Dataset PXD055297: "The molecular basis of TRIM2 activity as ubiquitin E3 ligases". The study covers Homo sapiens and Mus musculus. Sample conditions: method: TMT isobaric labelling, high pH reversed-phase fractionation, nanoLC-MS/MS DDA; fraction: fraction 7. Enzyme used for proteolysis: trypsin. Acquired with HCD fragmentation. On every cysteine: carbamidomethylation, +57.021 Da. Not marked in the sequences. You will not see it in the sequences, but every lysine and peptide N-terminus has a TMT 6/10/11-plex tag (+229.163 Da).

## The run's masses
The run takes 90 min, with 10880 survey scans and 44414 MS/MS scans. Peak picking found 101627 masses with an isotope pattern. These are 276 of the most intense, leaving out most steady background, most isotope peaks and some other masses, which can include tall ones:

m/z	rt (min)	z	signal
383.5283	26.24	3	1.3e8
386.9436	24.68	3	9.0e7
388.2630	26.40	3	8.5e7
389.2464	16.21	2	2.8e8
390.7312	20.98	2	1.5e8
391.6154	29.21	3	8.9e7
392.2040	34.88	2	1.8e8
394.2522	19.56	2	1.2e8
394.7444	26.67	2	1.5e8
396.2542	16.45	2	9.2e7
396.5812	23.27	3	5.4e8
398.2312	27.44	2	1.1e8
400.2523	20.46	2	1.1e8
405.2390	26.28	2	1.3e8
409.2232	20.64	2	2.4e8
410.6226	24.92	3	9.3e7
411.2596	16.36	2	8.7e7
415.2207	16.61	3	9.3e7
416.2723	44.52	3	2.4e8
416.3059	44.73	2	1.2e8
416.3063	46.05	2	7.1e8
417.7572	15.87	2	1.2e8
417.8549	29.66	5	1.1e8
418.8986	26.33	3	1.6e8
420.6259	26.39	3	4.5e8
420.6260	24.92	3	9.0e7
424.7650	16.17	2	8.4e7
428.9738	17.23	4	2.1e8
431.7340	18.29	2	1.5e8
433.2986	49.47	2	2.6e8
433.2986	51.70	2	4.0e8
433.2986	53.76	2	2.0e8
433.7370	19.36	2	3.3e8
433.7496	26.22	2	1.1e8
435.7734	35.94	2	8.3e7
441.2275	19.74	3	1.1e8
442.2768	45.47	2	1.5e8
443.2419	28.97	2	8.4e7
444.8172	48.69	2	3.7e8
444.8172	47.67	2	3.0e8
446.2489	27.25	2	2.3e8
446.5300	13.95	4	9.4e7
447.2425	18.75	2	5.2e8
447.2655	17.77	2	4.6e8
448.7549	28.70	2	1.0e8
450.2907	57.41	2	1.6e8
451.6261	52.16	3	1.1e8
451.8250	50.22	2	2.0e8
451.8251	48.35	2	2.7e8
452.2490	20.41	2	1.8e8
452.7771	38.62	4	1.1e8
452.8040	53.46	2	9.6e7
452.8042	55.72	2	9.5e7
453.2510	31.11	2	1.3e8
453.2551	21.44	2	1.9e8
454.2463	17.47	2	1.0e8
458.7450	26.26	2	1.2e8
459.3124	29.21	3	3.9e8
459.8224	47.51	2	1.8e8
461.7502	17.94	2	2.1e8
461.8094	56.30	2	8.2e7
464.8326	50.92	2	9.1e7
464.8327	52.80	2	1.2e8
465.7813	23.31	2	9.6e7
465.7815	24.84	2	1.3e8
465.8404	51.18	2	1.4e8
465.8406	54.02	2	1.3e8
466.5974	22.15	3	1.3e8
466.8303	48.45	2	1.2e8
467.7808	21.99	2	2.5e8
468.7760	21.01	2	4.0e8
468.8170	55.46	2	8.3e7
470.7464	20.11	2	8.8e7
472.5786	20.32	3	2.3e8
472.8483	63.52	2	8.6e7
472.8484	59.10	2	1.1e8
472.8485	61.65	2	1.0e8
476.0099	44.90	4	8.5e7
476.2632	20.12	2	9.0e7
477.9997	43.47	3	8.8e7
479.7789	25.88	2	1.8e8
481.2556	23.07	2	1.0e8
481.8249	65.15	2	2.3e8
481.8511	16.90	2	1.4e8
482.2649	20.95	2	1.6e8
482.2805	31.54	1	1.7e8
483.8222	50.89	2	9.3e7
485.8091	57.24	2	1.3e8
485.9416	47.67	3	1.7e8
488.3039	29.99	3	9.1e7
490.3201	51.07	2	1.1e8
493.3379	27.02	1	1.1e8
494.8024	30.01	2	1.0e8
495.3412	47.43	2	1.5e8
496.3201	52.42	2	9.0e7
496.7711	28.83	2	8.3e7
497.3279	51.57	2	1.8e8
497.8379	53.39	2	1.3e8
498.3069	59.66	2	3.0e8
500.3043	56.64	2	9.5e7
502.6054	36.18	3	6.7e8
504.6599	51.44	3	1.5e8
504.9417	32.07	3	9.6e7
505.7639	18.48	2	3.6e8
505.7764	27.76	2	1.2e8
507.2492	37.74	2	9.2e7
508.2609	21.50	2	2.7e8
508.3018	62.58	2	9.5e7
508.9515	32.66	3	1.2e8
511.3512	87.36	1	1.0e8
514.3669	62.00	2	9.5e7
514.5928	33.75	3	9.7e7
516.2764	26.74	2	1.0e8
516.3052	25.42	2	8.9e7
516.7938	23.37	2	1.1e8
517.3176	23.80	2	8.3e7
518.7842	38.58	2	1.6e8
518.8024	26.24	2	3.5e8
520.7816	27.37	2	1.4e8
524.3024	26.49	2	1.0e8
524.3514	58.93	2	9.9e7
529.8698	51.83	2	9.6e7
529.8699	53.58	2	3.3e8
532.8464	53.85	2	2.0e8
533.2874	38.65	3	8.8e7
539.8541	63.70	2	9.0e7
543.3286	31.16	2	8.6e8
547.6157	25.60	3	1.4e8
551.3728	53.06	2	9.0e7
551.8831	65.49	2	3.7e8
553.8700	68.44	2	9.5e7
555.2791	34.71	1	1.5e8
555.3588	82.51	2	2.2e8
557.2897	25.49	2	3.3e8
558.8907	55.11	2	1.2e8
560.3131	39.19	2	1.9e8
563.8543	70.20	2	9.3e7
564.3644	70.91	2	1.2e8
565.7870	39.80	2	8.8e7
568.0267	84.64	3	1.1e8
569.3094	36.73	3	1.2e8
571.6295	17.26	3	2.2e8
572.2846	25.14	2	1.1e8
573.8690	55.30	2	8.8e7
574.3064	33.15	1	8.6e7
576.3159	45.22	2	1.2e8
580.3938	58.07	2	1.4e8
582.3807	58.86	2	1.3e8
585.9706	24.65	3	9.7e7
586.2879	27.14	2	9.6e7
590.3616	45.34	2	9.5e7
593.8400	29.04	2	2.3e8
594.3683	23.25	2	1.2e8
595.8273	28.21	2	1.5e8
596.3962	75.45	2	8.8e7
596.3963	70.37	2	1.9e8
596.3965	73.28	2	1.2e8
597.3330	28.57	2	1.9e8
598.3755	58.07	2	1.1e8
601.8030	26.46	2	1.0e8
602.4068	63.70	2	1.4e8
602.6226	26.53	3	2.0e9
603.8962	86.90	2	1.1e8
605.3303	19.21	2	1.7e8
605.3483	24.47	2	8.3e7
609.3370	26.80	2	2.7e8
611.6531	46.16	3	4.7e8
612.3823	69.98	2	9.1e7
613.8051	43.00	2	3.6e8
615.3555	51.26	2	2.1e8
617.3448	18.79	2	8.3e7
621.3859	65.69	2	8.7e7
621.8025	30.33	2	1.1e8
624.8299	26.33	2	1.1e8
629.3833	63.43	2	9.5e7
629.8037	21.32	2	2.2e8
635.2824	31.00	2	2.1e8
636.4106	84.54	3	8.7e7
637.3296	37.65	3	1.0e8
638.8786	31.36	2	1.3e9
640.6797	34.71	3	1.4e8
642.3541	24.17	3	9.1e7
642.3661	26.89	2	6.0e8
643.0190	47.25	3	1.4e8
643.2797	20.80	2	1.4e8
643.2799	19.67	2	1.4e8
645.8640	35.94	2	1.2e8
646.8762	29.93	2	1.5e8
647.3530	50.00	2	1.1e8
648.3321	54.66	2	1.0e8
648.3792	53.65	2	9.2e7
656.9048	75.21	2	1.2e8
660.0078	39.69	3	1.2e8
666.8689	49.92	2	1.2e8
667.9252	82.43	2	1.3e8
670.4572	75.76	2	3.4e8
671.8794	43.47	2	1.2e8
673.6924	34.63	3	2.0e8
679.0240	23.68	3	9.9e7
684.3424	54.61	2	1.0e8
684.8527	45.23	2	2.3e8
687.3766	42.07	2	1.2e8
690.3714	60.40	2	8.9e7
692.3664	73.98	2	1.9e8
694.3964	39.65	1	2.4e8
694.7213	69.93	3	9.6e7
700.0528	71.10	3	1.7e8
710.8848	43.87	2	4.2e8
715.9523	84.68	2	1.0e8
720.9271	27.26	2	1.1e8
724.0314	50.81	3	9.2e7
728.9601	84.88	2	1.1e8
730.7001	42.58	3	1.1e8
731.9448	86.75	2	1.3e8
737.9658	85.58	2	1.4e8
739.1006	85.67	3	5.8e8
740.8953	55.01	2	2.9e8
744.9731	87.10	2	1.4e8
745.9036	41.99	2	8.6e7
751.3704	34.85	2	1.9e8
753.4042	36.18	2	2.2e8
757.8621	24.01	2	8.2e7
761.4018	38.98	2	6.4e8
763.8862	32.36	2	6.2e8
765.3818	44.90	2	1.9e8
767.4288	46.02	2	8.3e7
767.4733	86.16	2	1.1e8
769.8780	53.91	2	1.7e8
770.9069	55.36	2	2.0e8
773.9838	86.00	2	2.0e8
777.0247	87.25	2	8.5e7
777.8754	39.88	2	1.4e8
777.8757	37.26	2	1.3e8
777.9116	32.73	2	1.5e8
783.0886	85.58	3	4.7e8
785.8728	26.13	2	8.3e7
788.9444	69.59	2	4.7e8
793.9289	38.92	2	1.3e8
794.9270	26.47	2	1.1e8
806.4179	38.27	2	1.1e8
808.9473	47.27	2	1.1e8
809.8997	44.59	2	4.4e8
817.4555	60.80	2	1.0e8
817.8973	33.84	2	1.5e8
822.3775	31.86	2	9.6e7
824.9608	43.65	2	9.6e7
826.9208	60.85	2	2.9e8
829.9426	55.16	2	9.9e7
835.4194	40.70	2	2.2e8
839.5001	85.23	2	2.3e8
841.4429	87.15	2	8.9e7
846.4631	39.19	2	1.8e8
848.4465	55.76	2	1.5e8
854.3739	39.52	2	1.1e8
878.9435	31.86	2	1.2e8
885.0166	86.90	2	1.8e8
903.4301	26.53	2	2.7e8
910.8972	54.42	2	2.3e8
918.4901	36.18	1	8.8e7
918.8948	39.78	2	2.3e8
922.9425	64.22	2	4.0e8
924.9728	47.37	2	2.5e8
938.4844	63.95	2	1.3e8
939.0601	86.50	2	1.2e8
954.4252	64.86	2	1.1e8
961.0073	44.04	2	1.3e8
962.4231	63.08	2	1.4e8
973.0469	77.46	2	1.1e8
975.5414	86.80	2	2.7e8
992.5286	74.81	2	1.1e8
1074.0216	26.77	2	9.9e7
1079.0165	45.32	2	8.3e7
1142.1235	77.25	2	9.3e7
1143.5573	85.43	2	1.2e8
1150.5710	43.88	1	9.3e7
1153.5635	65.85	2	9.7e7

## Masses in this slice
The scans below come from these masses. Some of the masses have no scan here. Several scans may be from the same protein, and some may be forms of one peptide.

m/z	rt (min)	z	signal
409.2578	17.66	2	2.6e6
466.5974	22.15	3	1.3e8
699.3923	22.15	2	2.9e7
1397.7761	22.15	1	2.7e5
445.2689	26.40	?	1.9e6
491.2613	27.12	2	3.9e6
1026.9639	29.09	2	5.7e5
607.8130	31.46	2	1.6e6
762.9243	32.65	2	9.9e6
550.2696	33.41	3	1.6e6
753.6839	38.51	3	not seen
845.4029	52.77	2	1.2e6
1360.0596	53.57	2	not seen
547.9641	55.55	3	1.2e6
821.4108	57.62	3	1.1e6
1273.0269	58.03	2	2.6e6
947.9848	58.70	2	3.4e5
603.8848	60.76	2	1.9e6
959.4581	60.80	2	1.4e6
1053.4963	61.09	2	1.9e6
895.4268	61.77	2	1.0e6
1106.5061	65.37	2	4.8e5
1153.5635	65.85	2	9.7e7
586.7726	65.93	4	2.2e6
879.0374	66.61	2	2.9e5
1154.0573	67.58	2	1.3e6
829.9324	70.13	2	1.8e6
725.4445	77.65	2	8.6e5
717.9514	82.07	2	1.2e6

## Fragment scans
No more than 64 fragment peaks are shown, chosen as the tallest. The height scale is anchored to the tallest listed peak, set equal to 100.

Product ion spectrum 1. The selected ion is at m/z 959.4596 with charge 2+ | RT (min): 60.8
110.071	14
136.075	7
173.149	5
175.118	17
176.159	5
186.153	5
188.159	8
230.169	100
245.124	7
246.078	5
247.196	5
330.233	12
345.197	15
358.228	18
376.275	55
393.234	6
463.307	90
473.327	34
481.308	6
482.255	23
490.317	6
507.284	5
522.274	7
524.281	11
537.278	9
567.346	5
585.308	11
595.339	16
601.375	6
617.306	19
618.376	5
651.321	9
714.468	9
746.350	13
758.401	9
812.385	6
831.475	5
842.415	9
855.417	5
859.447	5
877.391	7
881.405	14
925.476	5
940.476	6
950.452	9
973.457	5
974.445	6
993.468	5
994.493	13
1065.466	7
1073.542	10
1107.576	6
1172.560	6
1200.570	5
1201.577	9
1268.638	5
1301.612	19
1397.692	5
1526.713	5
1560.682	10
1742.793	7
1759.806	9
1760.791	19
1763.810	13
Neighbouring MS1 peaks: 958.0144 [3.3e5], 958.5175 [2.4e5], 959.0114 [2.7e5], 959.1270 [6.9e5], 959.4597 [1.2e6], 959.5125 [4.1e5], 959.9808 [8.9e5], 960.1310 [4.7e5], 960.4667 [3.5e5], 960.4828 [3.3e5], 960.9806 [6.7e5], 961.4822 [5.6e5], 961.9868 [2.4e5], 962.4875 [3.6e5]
Potential peptides:
* QSGDEMTSLSEYVSR (near certain, 99%)
From: Heat shock protein HSP 90-beta (Hsp90ab1, P11499)
Annotation: 136.075 Imm-Y | 175.118 y1 | 230.169 cleaved tag | 245.124 y2-17 | 330.233 a1 | 358.228 b1 | 524.281 y4 | 617.306 b4 | 746.350 b5 | 877.391 b6 | 940.476 y8 | 950.452 precursor-18^2+ | 1065.466 b8 | 1172.560 y10 | 1301.612 y11 | 1560.682 y14

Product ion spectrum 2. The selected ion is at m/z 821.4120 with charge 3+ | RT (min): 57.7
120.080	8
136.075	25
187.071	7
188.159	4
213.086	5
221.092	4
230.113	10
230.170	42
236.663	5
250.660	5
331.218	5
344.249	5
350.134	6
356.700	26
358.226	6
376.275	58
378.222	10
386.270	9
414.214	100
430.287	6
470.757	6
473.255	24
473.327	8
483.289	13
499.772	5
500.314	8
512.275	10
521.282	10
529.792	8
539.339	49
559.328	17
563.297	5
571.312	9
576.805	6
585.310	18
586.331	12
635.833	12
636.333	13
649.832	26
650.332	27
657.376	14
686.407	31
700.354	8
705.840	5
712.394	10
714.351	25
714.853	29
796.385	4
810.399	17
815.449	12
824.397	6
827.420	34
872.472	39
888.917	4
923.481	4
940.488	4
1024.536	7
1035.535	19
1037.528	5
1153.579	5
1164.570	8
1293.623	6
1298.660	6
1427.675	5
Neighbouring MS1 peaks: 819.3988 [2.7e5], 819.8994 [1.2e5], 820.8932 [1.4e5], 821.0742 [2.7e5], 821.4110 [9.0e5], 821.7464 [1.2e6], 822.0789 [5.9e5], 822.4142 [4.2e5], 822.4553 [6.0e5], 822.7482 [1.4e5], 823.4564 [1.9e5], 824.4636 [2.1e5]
Potential peptides:
* RNPDDITQEEYGEFYK (near certain, 99%)
From: Heat shock protein HSP 90-beta (Hsp90ab1, P11499)
Annotation: 120.080 Imm-F | 136.075 Imm-Y | 187.071 int(GE) | 213.086 int(PD) | 221.092 int(YG) | 230.113 int(TQ) | 230.170 cleaved tag | 250.660 b2^2+ | 350.134 int(EYG) | 356.700 b4^2+ | 376.275 y1 | 386.270 b1 | 414.214 b5^2+ | 470.757 b6^2+ | 483.289 b2-17 | 500.314 b2 | 512.275 b7-18^2+ | 521.282 b7^2+ | 539.339 y2 | 585.310 b8^2+ | 649.832 b9^2+ | 650.332 b9^2+ 13C | 686.407 y3 | 705.840 b10-17^2+ | 712.394 b4 | 714.351 b10^2+ | 714.853 b10^2+ 13C | 810.399 b5-17 | 815.449 y4 | 824.397 b12^2+ | 827.420 b5 | 872.472 y5 | 888.917 b13^2+ | 923.481 b6-17 | 1024.536 b7-17 | 1035.535 y6 | 1164.570 y7 | 1293.623 y8 | 1298.660 b9

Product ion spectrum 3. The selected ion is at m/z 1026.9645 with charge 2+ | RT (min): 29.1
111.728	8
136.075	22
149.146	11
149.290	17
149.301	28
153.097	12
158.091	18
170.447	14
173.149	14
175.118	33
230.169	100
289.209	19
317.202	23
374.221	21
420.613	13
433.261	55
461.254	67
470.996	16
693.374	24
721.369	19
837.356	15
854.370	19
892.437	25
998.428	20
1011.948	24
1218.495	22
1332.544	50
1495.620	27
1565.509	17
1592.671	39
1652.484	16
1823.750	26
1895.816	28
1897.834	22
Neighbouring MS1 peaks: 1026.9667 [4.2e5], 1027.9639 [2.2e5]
Potential peptides:
* SGSPYGGGYGSGGGSGGYGSR (near certain, 99%)
From: Heterogeneous nuclear ribonucleoprotein A3 (Hnrnpa3, Q8BG05)
Annotation: 136.075 Imm-Y | 158.091 y1-17 | 175.118 y1 | 230.169 cleaved tag | 289.209 a1 | 317.202 b1 | 374.221 b2 | 433.261 a3 | 461.254 b3 | 693.374 a5 | 721.369 b5 | 837.356 y10-17 | 854.370 y10 | 892.437 b8 | 998.428 y12 | 1218.495 y14 | 1332.544 y16 | 1495.620 y17 | 1592.671 y18

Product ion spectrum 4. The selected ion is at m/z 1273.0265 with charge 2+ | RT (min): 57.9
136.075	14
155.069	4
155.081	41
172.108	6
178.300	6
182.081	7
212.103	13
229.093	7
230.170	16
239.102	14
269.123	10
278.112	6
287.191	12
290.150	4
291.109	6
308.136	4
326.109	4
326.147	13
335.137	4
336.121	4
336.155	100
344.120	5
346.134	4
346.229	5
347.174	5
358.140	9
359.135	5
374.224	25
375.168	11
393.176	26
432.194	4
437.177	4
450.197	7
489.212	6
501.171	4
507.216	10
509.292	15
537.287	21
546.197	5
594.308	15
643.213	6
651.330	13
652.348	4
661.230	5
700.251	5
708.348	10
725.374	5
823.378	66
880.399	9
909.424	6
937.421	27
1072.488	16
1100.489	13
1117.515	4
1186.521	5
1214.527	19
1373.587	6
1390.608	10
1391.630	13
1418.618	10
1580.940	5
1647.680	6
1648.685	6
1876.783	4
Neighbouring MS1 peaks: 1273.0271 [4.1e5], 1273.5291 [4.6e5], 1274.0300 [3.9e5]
Potential peptides:
* GSYGGGDGGYNGFGGDGGNYGGGPGY (near certain, 99%)
From: Heterogeneous nuclear ribonucleoprotein A3 (Hnrnpa3, Q8BG05)
Annotation: 136.075 Imm-Y | 155.081 int(GP) | 182.081 y1 | 212.103 int(GGP) | 229.093 int(GGN) | 230.170 cleaved tag | 239.102 y2 | 269.123 int(GGGP) | 278.112 int(YN) | 287.191 b1 | 335.137 int(GYN) | 336.155 y3 | 344.120 int(DGGN) | 346.229 a2 | 374.224 b2 | 375.168 y4-18 | 393.176 y4 | 450.197 y5 | 507.216 y6 | 509.292 a3 | 537.287 b3 | 594.308 b4 | 651.330 b5 | 708.348 b6 | 823.378 b7 | 880.399 b8 | 909.424 a9 | 937.421 b9 | 1072.488 a10 | 1100.489 b10 | 1214.527 b11 | 1418.618 b13 | 1647.680 b16 | 1648.685 b16 13C

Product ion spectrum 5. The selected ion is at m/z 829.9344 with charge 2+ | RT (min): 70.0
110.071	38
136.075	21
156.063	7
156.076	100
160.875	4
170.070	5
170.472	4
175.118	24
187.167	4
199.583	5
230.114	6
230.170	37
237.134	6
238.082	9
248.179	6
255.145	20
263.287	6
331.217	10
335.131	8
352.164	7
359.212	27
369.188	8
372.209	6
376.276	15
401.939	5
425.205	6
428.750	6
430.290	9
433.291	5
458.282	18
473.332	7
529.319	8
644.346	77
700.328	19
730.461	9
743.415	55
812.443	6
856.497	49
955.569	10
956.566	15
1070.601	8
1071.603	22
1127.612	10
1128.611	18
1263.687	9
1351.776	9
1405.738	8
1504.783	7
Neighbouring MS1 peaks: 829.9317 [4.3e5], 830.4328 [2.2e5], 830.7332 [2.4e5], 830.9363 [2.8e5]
Potential peptides:
* EVADVLVDGYNVH (near certain, 99%)
From: Mitochondrial disaggregase (Clpb, Q60649)
Annotation: 110.071 Imm-H | 136.075 Imm-Y | 156.076 y1 | 230.170 cleaved tag | 237.134 y2-18 | 255.145 y2 | 331.217 a1 | 352.164 y3-17 | 359.212 b1 | 369.188 y3 | 430.290 a2 | 458.282 b2 | 529.319 b3 | 644.346 b4 | 743.415 b5 | 856.497 b6 | 955.569 b7 | 1070.601 b8 | 1127.612 b9

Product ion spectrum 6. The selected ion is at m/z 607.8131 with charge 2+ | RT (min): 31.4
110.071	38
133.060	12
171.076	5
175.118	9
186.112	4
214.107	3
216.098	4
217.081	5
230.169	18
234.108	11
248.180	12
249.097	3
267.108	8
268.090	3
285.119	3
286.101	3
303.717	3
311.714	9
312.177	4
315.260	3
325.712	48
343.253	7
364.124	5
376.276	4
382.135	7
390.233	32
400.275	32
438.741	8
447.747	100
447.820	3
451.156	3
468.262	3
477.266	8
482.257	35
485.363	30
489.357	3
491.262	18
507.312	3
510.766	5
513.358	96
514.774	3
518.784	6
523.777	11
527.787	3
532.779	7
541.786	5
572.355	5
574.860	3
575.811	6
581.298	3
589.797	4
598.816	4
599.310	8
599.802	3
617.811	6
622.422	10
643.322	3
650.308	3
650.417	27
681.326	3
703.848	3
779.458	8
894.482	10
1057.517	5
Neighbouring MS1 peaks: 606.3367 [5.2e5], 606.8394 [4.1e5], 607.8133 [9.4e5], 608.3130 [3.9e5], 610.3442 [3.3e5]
Potential peptides:
* LGIHEDSTN (near certain, 99%)
From: Heat shock protein HSP 90-beta (Hsp90ab1, P11499)
Annotation: 110.071 Imm-H | 133.060 y1 | 216.098 y2-18 | 217.081 y2-17 | 230.169 cleaved tag | 234.108 y2 | 249.097 int(HE-18) | 267.108 int(HE) | 315.260 a1 | 325.712 b4^2+ | 343.253 b1 | 364.124 int(HED-18) | 382.135 int(HED) | 390.233 b5^2+ | 400.275 b2 | 438.741 b6-18^2+ | 447.747 b6^2+ | 482.257 b7-18^2+ | 485.363 a3 | 491.262 b7^2+ | 513.358 b3 | 532.779 b8-18^2+ | 541.786 b8^2+ | 622.422 a4 | 650.417 b4 | 779.458 b5 | 894.482 b6

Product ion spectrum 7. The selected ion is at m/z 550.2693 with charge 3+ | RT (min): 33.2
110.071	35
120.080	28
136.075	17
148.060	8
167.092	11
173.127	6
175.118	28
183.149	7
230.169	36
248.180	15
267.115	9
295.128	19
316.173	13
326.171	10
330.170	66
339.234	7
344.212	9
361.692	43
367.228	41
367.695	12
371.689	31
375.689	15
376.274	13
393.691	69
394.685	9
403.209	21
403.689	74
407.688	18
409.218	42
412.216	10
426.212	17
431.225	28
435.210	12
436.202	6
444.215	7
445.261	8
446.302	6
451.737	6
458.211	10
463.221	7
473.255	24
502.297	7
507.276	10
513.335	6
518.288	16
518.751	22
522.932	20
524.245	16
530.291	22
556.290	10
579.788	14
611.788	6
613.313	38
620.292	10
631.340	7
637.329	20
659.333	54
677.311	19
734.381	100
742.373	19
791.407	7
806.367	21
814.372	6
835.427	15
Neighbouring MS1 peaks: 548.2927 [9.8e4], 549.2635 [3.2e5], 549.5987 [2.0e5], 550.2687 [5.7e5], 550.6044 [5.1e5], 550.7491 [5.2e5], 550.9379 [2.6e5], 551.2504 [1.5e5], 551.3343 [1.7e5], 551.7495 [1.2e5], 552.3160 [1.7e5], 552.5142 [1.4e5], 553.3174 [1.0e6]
Potential peptides:
* NEM(+15.99)GHTPLDYAR (near certain, 99%)
From: Mitochondrial disaggregase (Clpb, Q60649)
Annotation: 110.071 Imm-H | 136.075 Imm-Y | 175.118 y1 | 230.169 cleaved tag | 326.171 int(PLD) | 344.212 b1 | 367.695 y6^2+ | 407.688 b5^2+ | 409.218 y3 | 445.261 a2 | 458.211 b6^2+ | 463.221 int(LDYA) | 473.255 b2 | 524.245 y4 | 556.290 b3-64 | 611.788 b9-18^2+ | 613.313 b4-64 | 620.292 b3 | 637.329 y5 | 677.311 b4 | 734.381 y6 | 814.372 b5 | 835.427 y7

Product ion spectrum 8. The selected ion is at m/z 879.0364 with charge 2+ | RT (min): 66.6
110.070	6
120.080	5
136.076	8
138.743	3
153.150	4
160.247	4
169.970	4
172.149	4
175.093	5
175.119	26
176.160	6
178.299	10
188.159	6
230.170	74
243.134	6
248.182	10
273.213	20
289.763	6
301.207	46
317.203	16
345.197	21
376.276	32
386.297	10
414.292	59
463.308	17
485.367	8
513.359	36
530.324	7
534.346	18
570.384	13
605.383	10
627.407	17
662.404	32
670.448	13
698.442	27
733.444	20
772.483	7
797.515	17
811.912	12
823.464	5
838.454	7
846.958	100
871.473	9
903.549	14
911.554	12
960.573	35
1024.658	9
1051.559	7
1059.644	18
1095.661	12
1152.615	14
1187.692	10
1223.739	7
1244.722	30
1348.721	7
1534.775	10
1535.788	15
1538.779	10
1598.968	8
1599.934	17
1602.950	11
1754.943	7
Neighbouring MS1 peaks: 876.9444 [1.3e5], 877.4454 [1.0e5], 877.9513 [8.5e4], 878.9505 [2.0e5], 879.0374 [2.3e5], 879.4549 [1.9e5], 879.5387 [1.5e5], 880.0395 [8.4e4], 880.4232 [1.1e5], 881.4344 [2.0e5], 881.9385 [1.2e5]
Potential peptides:
* ALVGGAVGGLAGAASK (near certain, 99%)
From: Intermembrane lipid transfer protein VPS13A (Vps13a, Q5H8C4)
Annotation: 230.170 cleaved tag | 273.213 a1 | 301.207 b1 | 376.276 y1 | 386.297 a2 | 414.292 b2 | 463.308 y2 | 485.367 a3 | 513.359 b3 | 530.324 y10^2+ | 534.346 y3 | 570.384 b4 | 605.383 y4 | 627.407 b5 | 662.404 y5 | 670.448 a6 | 698.442 b6 | 733.444 y6 | 797.515 b7 | 903.549 y8 | 911.554 b9 | 960.573 y9 | 1059.644 y10 | 1095.661 b11 | 1187.692 y12 | 1223.739 b13 | 1244.722 y13

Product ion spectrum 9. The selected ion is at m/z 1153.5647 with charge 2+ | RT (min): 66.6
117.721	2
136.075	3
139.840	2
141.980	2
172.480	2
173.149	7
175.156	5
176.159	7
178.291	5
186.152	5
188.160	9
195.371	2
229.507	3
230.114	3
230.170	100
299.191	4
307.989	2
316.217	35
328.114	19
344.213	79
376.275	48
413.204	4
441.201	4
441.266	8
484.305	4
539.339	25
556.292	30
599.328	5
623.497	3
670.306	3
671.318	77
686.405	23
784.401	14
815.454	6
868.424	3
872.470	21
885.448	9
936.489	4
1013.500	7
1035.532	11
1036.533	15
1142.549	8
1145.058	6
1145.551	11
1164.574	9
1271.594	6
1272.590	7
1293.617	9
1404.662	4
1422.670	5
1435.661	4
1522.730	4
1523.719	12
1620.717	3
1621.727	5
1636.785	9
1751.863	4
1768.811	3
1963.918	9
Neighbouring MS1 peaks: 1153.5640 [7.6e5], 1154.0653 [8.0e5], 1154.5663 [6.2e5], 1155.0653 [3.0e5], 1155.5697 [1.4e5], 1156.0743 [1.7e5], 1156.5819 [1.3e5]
Compared with scan 2, this peptide measures about 156.10 Da lighter. Shared peaks include that scan's y1, y2, y3, y4, y5, y6, y7 and y8. Moved by the same mass: that scan's b2 to 344.213 (b1 here), b4 to 556.292 (b3 here), b5 to 671.318 (b4 here), b9 to 1142.549 (b8 here).
Potential peptides:
* NPDDITQEEYGEFYK (near certain, 99%)
From: Heat shock protein HSP 90-beta (Hsp90ab1, P11499)
Annotation: 136.075 Imm-Y | 230.114 int(TQ) | 230.170 cleaved tag | 316.217 a1 | 328.114 int(PDD) | 344.213 b1 | 376.275 y1 | 441.201 int(PDDI) | 441.266 b2 | 539.339 y2 | 556.292 b3 | 670.306 int(PDDITQ) | 671.318 b4 | 686.405 y3 | 784.401 b5 | 815.454 y4 | 868.424 b6-17 | 872.470 y5 | 885.448 b6 | 1013.500 b7 | 1035.532 y6 | 1142.549 b8 | 1145.058 precursor-17^2+ | 1145.551 precursor-17^2+ 13C | 1164.574 y7 | 1271.594 b9 | 1272.590 b9 13C | 1293.617 y8 | 1522.730 y10 | 1620.717 b12 | 1621.727 b12 13C

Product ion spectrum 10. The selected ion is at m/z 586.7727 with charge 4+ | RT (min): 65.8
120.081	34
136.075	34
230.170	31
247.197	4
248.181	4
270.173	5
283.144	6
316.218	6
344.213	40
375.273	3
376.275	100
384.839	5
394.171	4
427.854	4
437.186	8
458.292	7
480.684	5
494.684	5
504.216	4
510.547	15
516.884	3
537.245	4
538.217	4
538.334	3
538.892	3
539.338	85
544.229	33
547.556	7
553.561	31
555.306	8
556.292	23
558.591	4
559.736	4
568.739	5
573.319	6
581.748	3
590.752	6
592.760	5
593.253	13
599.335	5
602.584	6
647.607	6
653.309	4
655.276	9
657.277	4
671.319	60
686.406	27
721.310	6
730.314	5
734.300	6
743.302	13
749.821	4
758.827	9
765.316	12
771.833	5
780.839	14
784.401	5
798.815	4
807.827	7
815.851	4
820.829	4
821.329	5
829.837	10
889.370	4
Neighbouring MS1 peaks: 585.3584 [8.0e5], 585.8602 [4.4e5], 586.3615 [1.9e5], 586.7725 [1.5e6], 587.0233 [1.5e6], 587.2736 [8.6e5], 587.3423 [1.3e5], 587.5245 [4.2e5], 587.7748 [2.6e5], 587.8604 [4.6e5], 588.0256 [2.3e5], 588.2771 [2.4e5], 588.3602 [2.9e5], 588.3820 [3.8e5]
Relative to scan 9, the neutral mass is about 37.95 Da heavier. The peaks in common include scan 9's b1, b3, b4, b5, y1, y2 and y3.
Potential peptides:
* NPDDITQEEYGEFYK with a calcium ion in place of two protons (+37.947 Da) (unlocalised) (very likely, 90%)
From: Heat shock protein HSP 90-beta (Hsp90ab1, P11499)
Annotation: 120.081 Imm-F | 136.075 Imm-Y | 230.170 cleaved tag | 270.173 y2^2+ | 316.218 a1 | 344.213 b1 | 376.275 y1 | 539.338 y2 | 556.292 b3 | 653.309 b4-18 | 657.277 y8-18^2+ | 671.319 b4 | 686.406 y3 | 721.310 y9-18^2+ | 730.314 y9^2+ | 771.833 y10-18^2+ | 780.839 y10^2+ | 784.401 b5

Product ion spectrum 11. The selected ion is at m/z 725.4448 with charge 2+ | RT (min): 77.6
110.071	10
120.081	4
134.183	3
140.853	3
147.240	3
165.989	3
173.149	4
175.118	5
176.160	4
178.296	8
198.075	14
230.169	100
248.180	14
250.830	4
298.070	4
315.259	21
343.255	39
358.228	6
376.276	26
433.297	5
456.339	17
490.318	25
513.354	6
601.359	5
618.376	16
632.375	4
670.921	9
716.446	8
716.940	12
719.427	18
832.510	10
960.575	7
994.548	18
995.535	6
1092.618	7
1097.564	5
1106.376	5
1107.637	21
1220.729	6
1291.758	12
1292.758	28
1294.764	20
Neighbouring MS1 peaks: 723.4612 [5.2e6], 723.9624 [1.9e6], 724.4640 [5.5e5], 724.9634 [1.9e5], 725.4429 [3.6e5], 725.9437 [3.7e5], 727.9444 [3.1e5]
Potential peptides: no reliable match

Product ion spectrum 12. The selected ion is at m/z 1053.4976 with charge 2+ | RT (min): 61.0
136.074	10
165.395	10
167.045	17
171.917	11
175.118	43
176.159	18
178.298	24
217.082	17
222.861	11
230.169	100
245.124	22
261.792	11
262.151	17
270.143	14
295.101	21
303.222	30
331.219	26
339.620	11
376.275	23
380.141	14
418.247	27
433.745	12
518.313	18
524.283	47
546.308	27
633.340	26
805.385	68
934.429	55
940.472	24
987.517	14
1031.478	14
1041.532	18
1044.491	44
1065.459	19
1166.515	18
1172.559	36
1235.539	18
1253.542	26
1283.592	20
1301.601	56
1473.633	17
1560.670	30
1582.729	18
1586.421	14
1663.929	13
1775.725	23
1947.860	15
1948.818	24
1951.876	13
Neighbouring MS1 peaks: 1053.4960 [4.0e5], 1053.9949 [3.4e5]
Relative to scan 1, this peptide measures about 188.08 Da heavier. Shared peaks include scan 1's y1, y4, y8, y10, y11 and y14. Moved by the same mass: scan 1's b1 to 546.308 (b3 here), b4 to 805.385 (b6 here), b5 to 934.429 (b7 here), b6 to 1065.459 (b8 here), b8 to 1253.542 (b10 here).
Potential peptides:
* TSQSGDEMTSLSEYVSR (near certain, 99%)
From: Heat shock protein HSP 90-beta (Hsp90ab1, P11499)
Annotation: 136.074 Imm-Y | 175.118 y1 | 217.082 int(SE) | 230.169 cleaved tag | 245.124 y2-17 | 262.151 y2 | 303.222 a1 | 331.219 b1 | 418.247 b2 | 518.313 a3 | 524.283 y4 | 546.308 b3 | 633.340 b4 | 805.385 b6 | 934.429 b7 | 940.472 y8 | 1041.532 y9 | 1044.491 precursor-18^2+ | 1065.459 b8 | 1166.515 b9 | 1172.559 y10 | 1235.539 b10-18 | 1253.542 b10 | 1283.592 y11-18 | 1301.601 y11 | 1473.633 y13 | 1560.670 y14 | 1582.729 b13

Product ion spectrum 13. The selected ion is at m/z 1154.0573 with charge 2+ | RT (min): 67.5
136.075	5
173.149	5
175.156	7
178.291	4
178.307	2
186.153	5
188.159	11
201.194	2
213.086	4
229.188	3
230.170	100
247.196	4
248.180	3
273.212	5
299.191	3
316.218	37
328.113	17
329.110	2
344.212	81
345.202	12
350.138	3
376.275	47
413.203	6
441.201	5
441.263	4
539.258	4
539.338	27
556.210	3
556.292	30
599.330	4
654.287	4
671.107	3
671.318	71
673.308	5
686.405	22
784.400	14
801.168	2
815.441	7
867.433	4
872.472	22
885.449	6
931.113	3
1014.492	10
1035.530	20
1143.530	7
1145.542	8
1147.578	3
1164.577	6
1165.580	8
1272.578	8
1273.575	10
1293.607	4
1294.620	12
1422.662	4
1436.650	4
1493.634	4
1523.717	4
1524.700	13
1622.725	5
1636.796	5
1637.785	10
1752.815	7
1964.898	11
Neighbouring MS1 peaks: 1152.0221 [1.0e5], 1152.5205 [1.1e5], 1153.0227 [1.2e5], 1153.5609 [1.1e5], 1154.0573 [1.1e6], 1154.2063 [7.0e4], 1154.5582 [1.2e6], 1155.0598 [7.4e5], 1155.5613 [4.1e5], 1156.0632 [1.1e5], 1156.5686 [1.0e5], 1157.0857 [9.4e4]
Compared with scan 9, this peptide measures about 0.99 Da heavier. Shared peaks include that scan's y1, y2, y3, y4, y5, y6, y7 and y8. Moved by the same mass: scan 9's b7 to 1014.492, b8 to 1143.530, b9 to 1272.578, y10 to 1523.717.
Potential peptides:
* NPDDITQ(+0.98)EEYGEFYK (near certain, 99%)
From: Heat shock protein HSP 90-beta (Hsp90ab1, P11499)
Annotation: 136.075 Imm-Y | 213.086 int(PD) | 230.170 cleaved tag | 316.218 a1 | 328.113 int(PDD) | 344.212 b1 | 376.275 y1 | 441.263 b2 | 539.338 y2 | 556.292 b3 | 654.287 b4-17 | 671.318 b4 | 686.405 y3 | 784.400 b5 | 815.441 y4 | 867.433 b6-18 | 872.472 y5 | 885.449 b6 | 1014.492 b7 | 1035.530 y6 | 1143.530 b8 | 1145.542 precursor-17^2+ | 1164.577 y7 | 1165.580 y7 13C | 1272.578 b9 | 1273.575 b9 13C | 1293.607 y8 | 1422.662 y9 | 1523.717 y10 | 1636.796 y11

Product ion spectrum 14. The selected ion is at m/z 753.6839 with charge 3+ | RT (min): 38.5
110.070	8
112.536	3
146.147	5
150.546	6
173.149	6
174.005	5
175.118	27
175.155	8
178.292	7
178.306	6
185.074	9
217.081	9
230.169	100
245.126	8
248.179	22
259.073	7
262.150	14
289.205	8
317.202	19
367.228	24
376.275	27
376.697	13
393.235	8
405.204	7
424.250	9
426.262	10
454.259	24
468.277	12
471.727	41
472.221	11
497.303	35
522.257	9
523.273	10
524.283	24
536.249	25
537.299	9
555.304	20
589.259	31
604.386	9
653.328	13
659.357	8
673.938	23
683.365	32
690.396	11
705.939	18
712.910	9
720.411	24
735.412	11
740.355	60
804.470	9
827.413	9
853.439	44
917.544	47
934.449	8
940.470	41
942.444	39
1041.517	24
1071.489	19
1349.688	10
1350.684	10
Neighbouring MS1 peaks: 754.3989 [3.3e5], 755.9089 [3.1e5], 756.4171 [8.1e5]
Compared with scan 12, the neutral mass is about 153.05 Da heavier. The peaks in common include scan 12's y1, y2, y4, y8 and y9.
Potential peptides:
* HTSQSGDEM(+15.99)TSLSEYVSR (near certain, 99%)
From: Heat shock protein HSP 90-beta (Hsp90ab1, P11499)
Annotation: 110.070 Imm-H | 175.118 y1 | 217.081 int(SE) | 230.169 cleaved tag | 245.126 y2-17 | 262.150 y2 | 367.228 b1 | 376.697 b5-18^2+ | 405.204 b6-18^2+ | 468.277 b2 | 471.727 b7^2+ | 524.283 y4 | 536.249 b8^2+ | 537.299 b3-18 | 555.304 b3 | 653.328 y5 | 683.365 b4 | 740.355 y6 | 827.413 b6 | 853.439 y7 | 940.470 y8 | 942.444 b7 | 1041.517 y9 | 1071.489 b8

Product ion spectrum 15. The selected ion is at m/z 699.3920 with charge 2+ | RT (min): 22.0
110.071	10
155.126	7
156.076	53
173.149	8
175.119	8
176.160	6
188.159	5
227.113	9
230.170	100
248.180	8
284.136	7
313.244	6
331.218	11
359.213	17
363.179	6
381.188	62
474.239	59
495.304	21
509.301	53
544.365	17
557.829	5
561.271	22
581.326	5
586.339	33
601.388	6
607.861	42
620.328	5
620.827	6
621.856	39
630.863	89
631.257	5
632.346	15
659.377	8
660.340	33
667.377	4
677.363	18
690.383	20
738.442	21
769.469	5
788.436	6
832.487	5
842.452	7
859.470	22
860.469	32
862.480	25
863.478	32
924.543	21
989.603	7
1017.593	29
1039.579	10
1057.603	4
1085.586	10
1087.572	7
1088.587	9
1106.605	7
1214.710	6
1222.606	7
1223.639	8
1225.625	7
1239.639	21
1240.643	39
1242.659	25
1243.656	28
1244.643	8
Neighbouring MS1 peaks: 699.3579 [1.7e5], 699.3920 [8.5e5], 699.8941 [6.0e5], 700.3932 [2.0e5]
Potential peptides:
* EDSVKPGAH (near certain, 99%)
From: Heterogeneous nuclear ribonucleoprotein A3 (Hnrnpa3, Q8BG05)
Annotation: 110.071 Imm-H | 156.076 y1 | 227.113 y2 | 230.170 cleaved tag | 284.136 y3 | 331.218 a1 | 359.213 b1 | 363.179 y4-18 | 381.188 y4 | 474.239 b2 | 509.301 b5^2+ | 544.365 int(SVK) | 557.829 b6^2+ | 561.271 b3 | 586.339 b7^2+ | 621.856 b8^2+ | 632.346 a4 | 660.340 b4 | 690.383 precursor-18^2+ | 738.442 y5 | 924.543 y7 | 989.603 a5 | 1017.593 b5 | 1039.579 y8

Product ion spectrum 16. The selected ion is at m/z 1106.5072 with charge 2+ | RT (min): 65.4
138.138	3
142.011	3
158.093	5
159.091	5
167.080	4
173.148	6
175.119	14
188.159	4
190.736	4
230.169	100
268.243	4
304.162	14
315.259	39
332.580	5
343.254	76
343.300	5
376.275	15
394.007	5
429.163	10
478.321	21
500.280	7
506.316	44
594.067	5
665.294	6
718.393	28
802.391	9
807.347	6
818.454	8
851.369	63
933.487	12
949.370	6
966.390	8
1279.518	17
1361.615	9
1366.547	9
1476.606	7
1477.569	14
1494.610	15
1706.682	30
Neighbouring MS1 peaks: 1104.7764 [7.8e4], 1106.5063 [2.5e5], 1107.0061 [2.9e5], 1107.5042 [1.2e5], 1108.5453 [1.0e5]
Potential peptides:
* LYPDQSPSEDWTMEER (near certain, 99%)
From: H(+)/Cl(-) exchange transporter 6 (Clcn6, O35454)
Annotation: 158.093 y1-17 | 159.091 Imm-W | 175.119 y1 | 230.169 cleaved tag | 304.162 y2 | 315.259 a1 | 343.254 b1 | 429.163 int(PSED) | 478.321 a2 | 506.316 b2 | 665.294 y5 | 718.393 b4 | 851.369 y6 | 933.487 b6 | 949.370 y7-17 | 966.390 y7 | 1279.518 y10 | 1366.547 y11 | 1476.606 y12-18 | 1477.569 y12-17 | 1494.610 y12 | 1706.682 y14

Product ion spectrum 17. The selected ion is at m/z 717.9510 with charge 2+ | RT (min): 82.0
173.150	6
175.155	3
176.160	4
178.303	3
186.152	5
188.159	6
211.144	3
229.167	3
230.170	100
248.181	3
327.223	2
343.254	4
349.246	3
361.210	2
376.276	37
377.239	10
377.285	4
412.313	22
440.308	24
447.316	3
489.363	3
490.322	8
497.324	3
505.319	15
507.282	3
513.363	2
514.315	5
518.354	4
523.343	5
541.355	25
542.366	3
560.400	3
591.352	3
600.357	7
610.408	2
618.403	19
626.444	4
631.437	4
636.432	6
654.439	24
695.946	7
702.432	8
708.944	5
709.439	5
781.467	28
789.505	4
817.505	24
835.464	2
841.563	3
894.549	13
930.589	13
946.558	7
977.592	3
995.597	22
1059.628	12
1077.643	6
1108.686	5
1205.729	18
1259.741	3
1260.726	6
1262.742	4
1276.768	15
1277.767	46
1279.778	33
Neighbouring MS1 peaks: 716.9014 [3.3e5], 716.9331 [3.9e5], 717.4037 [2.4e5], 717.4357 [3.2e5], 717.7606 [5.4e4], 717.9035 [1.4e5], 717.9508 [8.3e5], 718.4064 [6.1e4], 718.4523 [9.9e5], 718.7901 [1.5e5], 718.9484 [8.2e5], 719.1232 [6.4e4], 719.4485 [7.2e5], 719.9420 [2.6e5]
Potential peptides:
* PITLYLEK (near certain, 99%)
From: Heat shock protein HSP 90-beta (Hsp90ab1, P11499) (or a close relative)
Annotation: 230.170 cleaved tag | 327.223 b1 | 376.276 y1 | 412.313 a2 | 440.308 b2 | 505.319 y2 | 513.363 a3 | 523.343 b3-18 | 541.355 b3 | 618.403 y3 | 626.444 a4 | 636.432 b4-18 | 654.439 b4 | 708.944 precursor-18^2+ | 709.439 precursor-17^2+ | 781.467 y4 | 789.505 a5 | 817.505 b5 | 894.549 y5 | 930.589 b6 | 977.592 y6-18 | 995.597 y6 | 1059.628 b7 | 1108.686 y7

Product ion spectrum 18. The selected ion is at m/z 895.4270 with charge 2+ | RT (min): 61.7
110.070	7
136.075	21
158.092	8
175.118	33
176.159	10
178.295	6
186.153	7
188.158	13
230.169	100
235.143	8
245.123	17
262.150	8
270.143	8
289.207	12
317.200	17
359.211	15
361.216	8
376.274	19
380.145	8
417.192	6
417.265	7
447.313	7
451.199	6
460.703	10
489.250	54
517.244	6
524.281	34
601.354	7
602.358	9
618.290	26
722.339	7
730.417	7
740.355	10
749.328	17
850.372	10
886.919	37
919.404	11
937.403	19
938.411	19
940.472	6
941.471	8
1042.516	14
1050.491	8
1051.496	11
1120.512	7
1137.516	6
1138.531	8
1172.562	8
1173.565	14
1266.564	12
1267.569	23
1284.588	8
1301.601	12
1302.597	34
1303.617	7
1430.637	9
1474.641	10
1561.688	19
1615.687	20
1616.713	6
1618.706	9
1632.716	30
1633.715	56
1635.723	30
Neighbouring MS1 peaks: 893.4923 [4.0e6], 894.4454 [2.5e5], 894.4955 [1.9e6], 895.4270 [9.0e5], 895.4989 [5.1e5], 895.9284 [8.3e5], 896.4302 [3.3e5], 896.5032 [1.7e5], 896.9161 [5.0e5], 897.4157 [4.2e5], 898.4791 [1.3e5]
Compared with scan 1, this peptide measures about 128.07 Da lighter. Recurring here: scan 1's y1, y4, y8, y10 and y11. Shifted by that mass: that scan's b4 to 489.250 (b3 here), b5 to 618.290 (b4 here), b6 to 749.328 (b5 here), b8 to 937.403 (b7 here).
Potential peptides:
* SGDEMTSLSEYVSR (near certain, 99%)
From: Heat shock protein HSP 90-beta (Hsp90ab1, P11499)
Annotation: 136.075 Imm-Y | 158.092 y1-17 | 175.118 y1 | 230.169 cleaved tag | 245.123 y2-17 | 262.150 y2 | 289.207 a1 | 317.200 b1 | 361.216 y3 | 380.145 int(SEY) | 489.250 b3 | 524.281 y4 | 618.290 b4 | 722.339 y6-18 | 740.355 y6 | 749.328 b5 | 850.372 b6 | 886.919 precursor-17^2+ | 919.404 b7-18 | 937.403 b7 | 938.411 b7 13C | 940.472 y8 | 1050.491 b8 | 1137.516 b9 | 1172.562 y10 | 1266.564 b10 | 1284.588 y11-17 | 1301.601 y11

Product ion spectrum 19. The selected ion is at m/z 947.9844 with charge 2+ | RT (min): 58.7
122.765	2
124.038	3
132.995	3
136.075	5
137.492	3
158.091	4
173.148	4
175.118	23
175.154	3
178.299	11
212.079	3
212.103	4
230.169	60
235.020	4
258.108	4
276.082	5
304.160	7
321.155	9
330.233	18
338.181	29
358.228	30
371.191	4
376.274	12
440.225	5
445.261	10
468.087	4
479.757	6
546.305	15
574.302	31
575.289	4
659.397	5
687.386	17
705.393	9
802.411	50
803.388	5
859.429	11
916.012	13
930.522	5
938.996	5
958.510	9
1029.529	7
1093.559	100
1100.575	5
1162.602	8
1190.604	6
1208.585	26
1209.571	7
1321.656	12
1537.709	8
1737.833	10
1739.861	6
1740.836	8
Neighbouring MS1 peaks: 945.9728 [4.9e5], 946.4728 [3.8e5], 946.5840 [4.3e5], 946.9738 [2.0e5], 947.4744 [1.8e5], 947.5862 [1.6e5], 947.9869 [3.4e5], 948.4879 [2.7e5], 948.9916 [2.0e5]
Potential peptides:
* QSELN(+0.98)GVAASLGAEYR (near certain, 99%)
From: DNA topoisomerase 2-binding protein 1 (Topbp1, Q6ZQF0)
Annotation: 136.075 Imm-Y | 158.091 y1-17 | 175.118 y1 | 230.169 cleaved tag | 258.108 int(GAE) | 321.155 y2-17 | 330.233 a1 | 338.181 y2 | 358.228 b1 | 371.191 int(LGAE) | 445.261 b2 | 546.305 a3 | 574.302 b3 | 687.386 b4 | 802.411 b5 | 859.429 b6 | 958.510 b7 | 1029.529 b8 | 1093.559 y11 | 1100.575 b9 | 1208.585 y12

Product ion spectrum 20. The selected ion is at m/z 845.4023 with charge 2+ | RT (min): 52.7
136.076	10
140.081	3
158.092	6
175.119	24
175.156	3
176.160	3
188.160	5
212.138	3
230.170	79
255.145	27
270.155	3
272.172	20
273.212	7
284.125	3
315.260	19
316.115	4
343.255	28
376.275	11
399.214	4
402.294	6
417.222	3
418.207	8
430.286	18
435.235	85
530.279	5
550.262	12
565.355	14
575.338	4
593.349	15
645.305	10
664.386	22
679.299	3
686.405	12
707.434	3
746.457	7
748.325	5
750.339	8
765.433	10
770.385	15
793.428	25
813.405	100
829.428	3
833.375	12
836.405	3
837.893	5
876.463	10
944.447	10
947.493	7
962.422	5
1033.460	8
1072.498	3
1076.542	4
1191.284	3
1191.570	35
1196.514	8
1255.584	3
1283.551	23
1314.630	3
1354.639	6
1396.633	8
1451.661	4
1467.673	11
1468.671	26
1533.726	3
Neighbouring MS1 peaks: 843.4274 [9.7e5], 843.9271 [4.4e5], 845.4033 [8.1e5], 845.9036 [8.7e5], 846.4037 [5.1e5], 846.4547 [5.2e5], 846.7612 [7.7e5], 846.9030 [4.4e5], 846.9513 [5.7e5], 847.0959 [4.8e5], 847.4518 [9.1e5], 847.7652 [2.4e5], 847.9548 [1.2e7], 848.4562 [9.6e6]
Potential peptides:
* LSYAEM(+15.99)AEDYPR (near certain, 99%)
From: H(+)/Cl(-) exchange transporter 6 (Clcn6, O35454)
Annotation: 136.076 Imm-Y | 158.092 y1-17 | 175.119 y1 | 230.170 cleaved tag | 255.145 y2-17 | 272.172 y2 | 315.260 a1 | 316.115 int(AED) | 343.255 b1 | 402.294 a2 | 417.222 y3-18 | 418.207 y3-17 | 430.286 b2 | 435.235 y3 | 550.262 y4 | 565.355 a3 | 575.338 b3-18 | 593.349 b3 | 664.386 b4 | 679.299 y5 | 750.339 y6 | 765.433 a5 | 793.428 b5 | 813.405 precursor-64^2+ | 833.375 y7-64 | 836.405 precursor-18^2+ | 876.463 b6-64 | 962.422 y8-64 | 1033.460 y9-64 | 1076.542 b8-64 | 1191.570 b9-64 | 1196.514 y10-64 | 1283.551 y11-64 | 1354.639 b10-64

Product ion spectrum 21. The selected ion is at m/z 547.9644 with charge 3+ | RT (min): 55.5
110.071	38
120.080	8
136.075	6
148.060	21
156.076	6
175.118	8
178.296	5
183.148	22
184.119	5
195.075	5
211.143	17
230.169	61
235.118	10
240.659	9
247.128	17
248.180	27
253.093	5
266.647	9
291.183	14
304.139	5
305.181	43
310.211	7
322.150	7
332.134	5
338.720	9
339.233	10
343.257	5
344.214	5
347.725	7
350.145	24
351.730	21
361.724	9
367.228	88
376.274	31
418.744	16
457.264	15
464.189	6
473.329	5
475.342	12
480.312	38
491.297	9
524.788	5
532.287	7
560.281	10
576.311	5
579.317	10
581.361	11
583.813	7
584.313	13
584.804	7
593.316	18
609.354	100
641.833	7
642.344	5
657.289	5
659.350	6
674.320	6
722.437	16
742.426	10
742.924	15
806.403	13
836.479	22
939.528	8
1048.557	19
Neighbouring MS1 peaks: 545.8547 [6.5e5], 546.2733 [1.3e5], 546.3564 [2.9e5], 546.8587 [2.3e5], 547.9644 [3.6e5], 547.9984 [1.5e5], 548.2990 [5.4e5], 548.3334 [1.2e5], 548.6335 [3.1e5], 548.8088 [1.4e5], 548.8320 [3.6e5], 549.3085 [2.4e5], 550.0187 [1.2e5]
Potential peptides:
* HLEINPDHPIVE (near certain, 99%)
From: Heat shock protein HSP 90-beta (Hsp90ab1, P11499)
Annotation: 110.071 Imm-H | 148.060 y1 | 183.148 int(PI-28) | 184.119 b1^2+ | 211.143 int(PI) | 230.169 cleaved tag | 235.118 int(HP) | 240.659 b2^2+ | 247.128 y2 | 253.093 int(DH) | 305.181 b3^2+ | 310.211 int(PIV) | 339.233 a1 | 350.145 int(PDH) | 361.724 b4^2+ | 367.228 b1 | 418.744 b5^2+ | 457.264 y4 | 464.189 int(NPDH) | 480.312 b2 | 524.788 b7^2+ | 560.281 int(PDHPI) | 576.311 y5-18 | 581.361 a3 | 584.313 b8-18^2+ | 584.804 b8-17^2+ | 593.316 b8^2+ | 609.354 b3 | 641.833 b9^2+ | 659.350 int(PDHPIV) | 722.437 b4 | 806.403 y7 | 836.479 b5 | 1048.557 b7

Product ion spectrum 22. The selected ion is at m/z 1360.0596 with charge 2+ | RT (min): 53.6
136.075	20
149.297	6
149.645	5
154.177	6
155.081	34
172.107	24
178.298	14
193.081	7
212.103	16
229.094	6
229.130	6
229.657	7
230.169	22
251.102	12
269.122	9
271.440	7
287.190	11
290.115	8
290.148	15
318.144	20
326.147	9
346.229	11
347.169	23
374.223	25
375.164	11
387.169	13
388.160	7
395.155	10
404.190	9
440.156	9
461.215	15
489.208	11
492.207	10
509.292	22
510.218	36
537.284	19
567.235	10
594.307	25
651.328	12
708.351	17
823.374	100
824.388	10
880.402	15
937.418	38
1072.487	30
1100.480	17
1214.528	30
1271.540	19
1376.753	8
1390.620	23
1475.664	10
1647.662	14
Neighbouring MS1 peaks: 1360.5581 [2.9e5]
Compared with scan 4, the neutral mass is about 174.07 Da heavier. The peaks in common include that scan's b5, b6, b7, b8, b9, b10, b11 and b16. Shifted by that mass: that scan's y3 to 510.218 (y5 here), y4 to 567.235 (y6 here).
Potential peptides:
* GSYGGGDGGYNGFGGDGGNYGGGPGYSS (near certain, 99%)
From: Heterogeneous nuclear ribonucleoprotein A3 (Hnrnpa3, Q8BG05)
Annotation: 136.075 Imm-Y | 155.081 int(GP) | 193.081 y2 | 212.103 int(GGP) | 229.094 int(GGN) | 230.169 cleaved tag | 251.102 int(SY) | 269.122 int(GGGP) | 287.190 b1 | 318.144 int(PGY) | 346.229 a2 | 374.223 b2 | 375.164 int(GPGY) | 395.155 y4-18 | 492.207 y5-18 | 509.292 a3 | 510.218 y5 | 537.284 b3 | 567.235 y6 | 594.307 b4 | 651.328 b5 | 708.351 b6 | 823.374 b7 | 880.402 b8 | 937.418 b9 | 1072.487 a10 | 1100.480 b10 | 1214.528 b11 | 1271.540 b12 | 1647.662 b16

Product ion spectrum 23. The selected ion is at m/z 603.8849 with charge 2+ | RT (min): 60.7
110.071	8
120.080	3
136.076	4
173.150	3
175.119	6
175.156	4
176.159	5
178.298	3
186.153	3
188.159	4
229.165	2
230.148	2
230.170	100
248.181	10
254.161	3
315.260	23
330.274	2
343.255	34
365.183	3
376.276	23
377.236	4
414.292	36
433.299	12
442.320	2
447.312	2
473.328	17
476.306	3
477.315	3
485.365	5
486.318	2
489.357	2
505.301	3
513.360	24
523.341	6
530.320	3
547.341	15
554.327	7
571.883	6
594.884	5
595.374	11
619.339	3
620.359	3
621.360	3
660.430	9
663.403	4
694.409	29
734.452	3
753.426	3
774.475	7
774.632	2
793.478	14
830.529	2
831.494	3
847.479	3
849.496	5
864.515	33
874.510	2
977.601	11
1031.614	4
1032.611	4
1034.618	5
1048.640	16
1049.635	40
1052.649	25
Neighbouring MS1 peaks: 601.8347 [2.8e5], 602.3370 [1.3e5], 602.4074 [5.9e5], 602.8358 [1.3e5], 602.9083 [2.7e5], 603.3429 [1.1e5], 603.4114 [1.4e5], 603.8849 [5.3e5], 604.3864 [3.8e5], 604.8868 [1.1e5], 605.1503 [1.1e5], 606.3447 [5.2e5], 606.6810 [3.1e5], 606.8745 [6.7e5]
Potential peptides:
* IAVFNGK (near certain, 99%)
From: G/T mismatch-specific thymine DNA glycosylase (Tdg, P56581)
Annotation: 120.080 Imm-F | 230.170 cleaved tag | 315.260 a1 | 343.255 b1 | 376.276 y1 | 414.292 b2 | 433.299 y2 | 485.365 a3 | 513.360 b3 | 547.341 y3 | 594.884 precursor-18^2+ | 595.374 precursor-17^2+ | 660.430 b4 | 694.409 y4 | 774.475 b5 | 793.478 y5 | 831.494 b6 | 864.515 y6

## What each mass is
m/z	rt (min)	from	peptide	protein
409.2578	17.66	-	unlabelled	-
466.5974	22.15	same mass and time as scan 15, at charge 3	EDSVKPGAH	Hnrnpa3
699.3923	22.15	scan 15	EDSVKPGAH	Hnrnpa3
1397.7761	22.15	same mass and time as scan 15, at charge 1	EDSVKPGAH	Hnrnpa3
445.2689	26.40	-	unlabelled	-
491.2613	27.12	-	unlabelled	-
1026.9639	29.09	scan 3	SGSPYGGGYGSGGGSGGYGSR	Hnrnpa3
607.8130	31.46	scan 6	LGIHEDSTN	Hsp90ab1
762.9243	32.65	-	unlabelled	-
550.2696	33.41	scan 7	NEM(+15.99)GHTPLDYAR	Clpb
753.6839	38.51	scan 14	HTSQSGDEM(+15.99)TSLSEYVSR	Hsp90ab1
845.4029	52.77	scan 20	LSYAEM(+15.99)AEDYPR	Clcn6
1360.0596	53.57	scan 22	GSYGGGDGGYNGFGGDGGNYGGGPGYSS	Hnrnpa3
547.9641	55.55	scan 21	HLEINPDHPIVE	Hsp90ab1
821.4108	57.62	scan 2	RNPDDITQEEYGEFYK	Hsp90ab1
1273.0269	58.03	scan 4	GSYGGGDGGYNGFGGDGGNYGGGPGY	Hnrnpa3
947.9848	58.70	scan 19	QSELN(+0.98)GVAASLGAEYR	Topbp1
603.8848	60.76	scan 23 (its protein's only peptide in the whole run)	IAVFNGK	Tdg (rests on one peptide)
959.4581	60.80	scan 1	QSGDEMTSLSEYVSR	Hsp90ab1
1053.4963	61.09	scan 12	TSQSGDEMTSLSEYVSR	Hsp90ab1
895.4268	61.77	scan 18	SGDEMTSLSEYVSR	Hsp90ab1
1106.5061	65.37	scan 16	LYPDQSPSEDWTMEER	Clcn6
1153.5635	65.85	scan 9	NPDDITQEEYGEFYK	Hsp90ab1
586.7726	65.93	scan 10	NPDDITQEEYGEFYK and a calcium ion in place of two protons (+37.947 Da), position not fixed by the fragments	Hsp90ab1
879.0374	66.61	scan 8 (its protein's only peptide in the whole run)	ALVGGAVGGLAGAASK	Vps13a (rests on one peptide)
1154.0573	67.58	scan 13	NPDDITQ(+0.98)EEYGEFYK	Hsp90ab1
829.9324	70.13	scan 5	EVADVLVDGYNVH	Clpb
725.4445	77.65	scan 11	unlabelled	-
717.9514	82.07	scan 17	PITLYLEK	Hsp90ab1 (or a close relative)

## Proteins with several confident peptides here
- Scans 1, 2, 6, 9, 10, 12, 13, 14, 17, 18 and 21: 9 peptides of Heat shock protein HSP 90-beta (Hsp90ab1, P11499). These scans cover residues 212-219, 291-306, 439-447, 458-475 and 625-636 of its 724 residues. 1 of the peptides could also come from a close relative.
- Scans 3, 4, 15 and 22: 4 peptides of Heterogeneous nuclear ribonucleoprotein A3 (Hnrnpa3, Q8BG05). These scans cover residues 114-122, 258-285 and 357-377 of its 379 residues.
- Scans 5 and 7: 2 peptides of Mitochondrial disaggregase (Clpb, Q60649). These scans cover residues 266-277 and 574-586 of its 677 residues.
- Scans 16 and 20: 2 peptides of H(+)/Cl(-) exchange transporter 6 (Clcn6, O35454). These scans cover residues 721-736 and 773-784 of its 870 residues.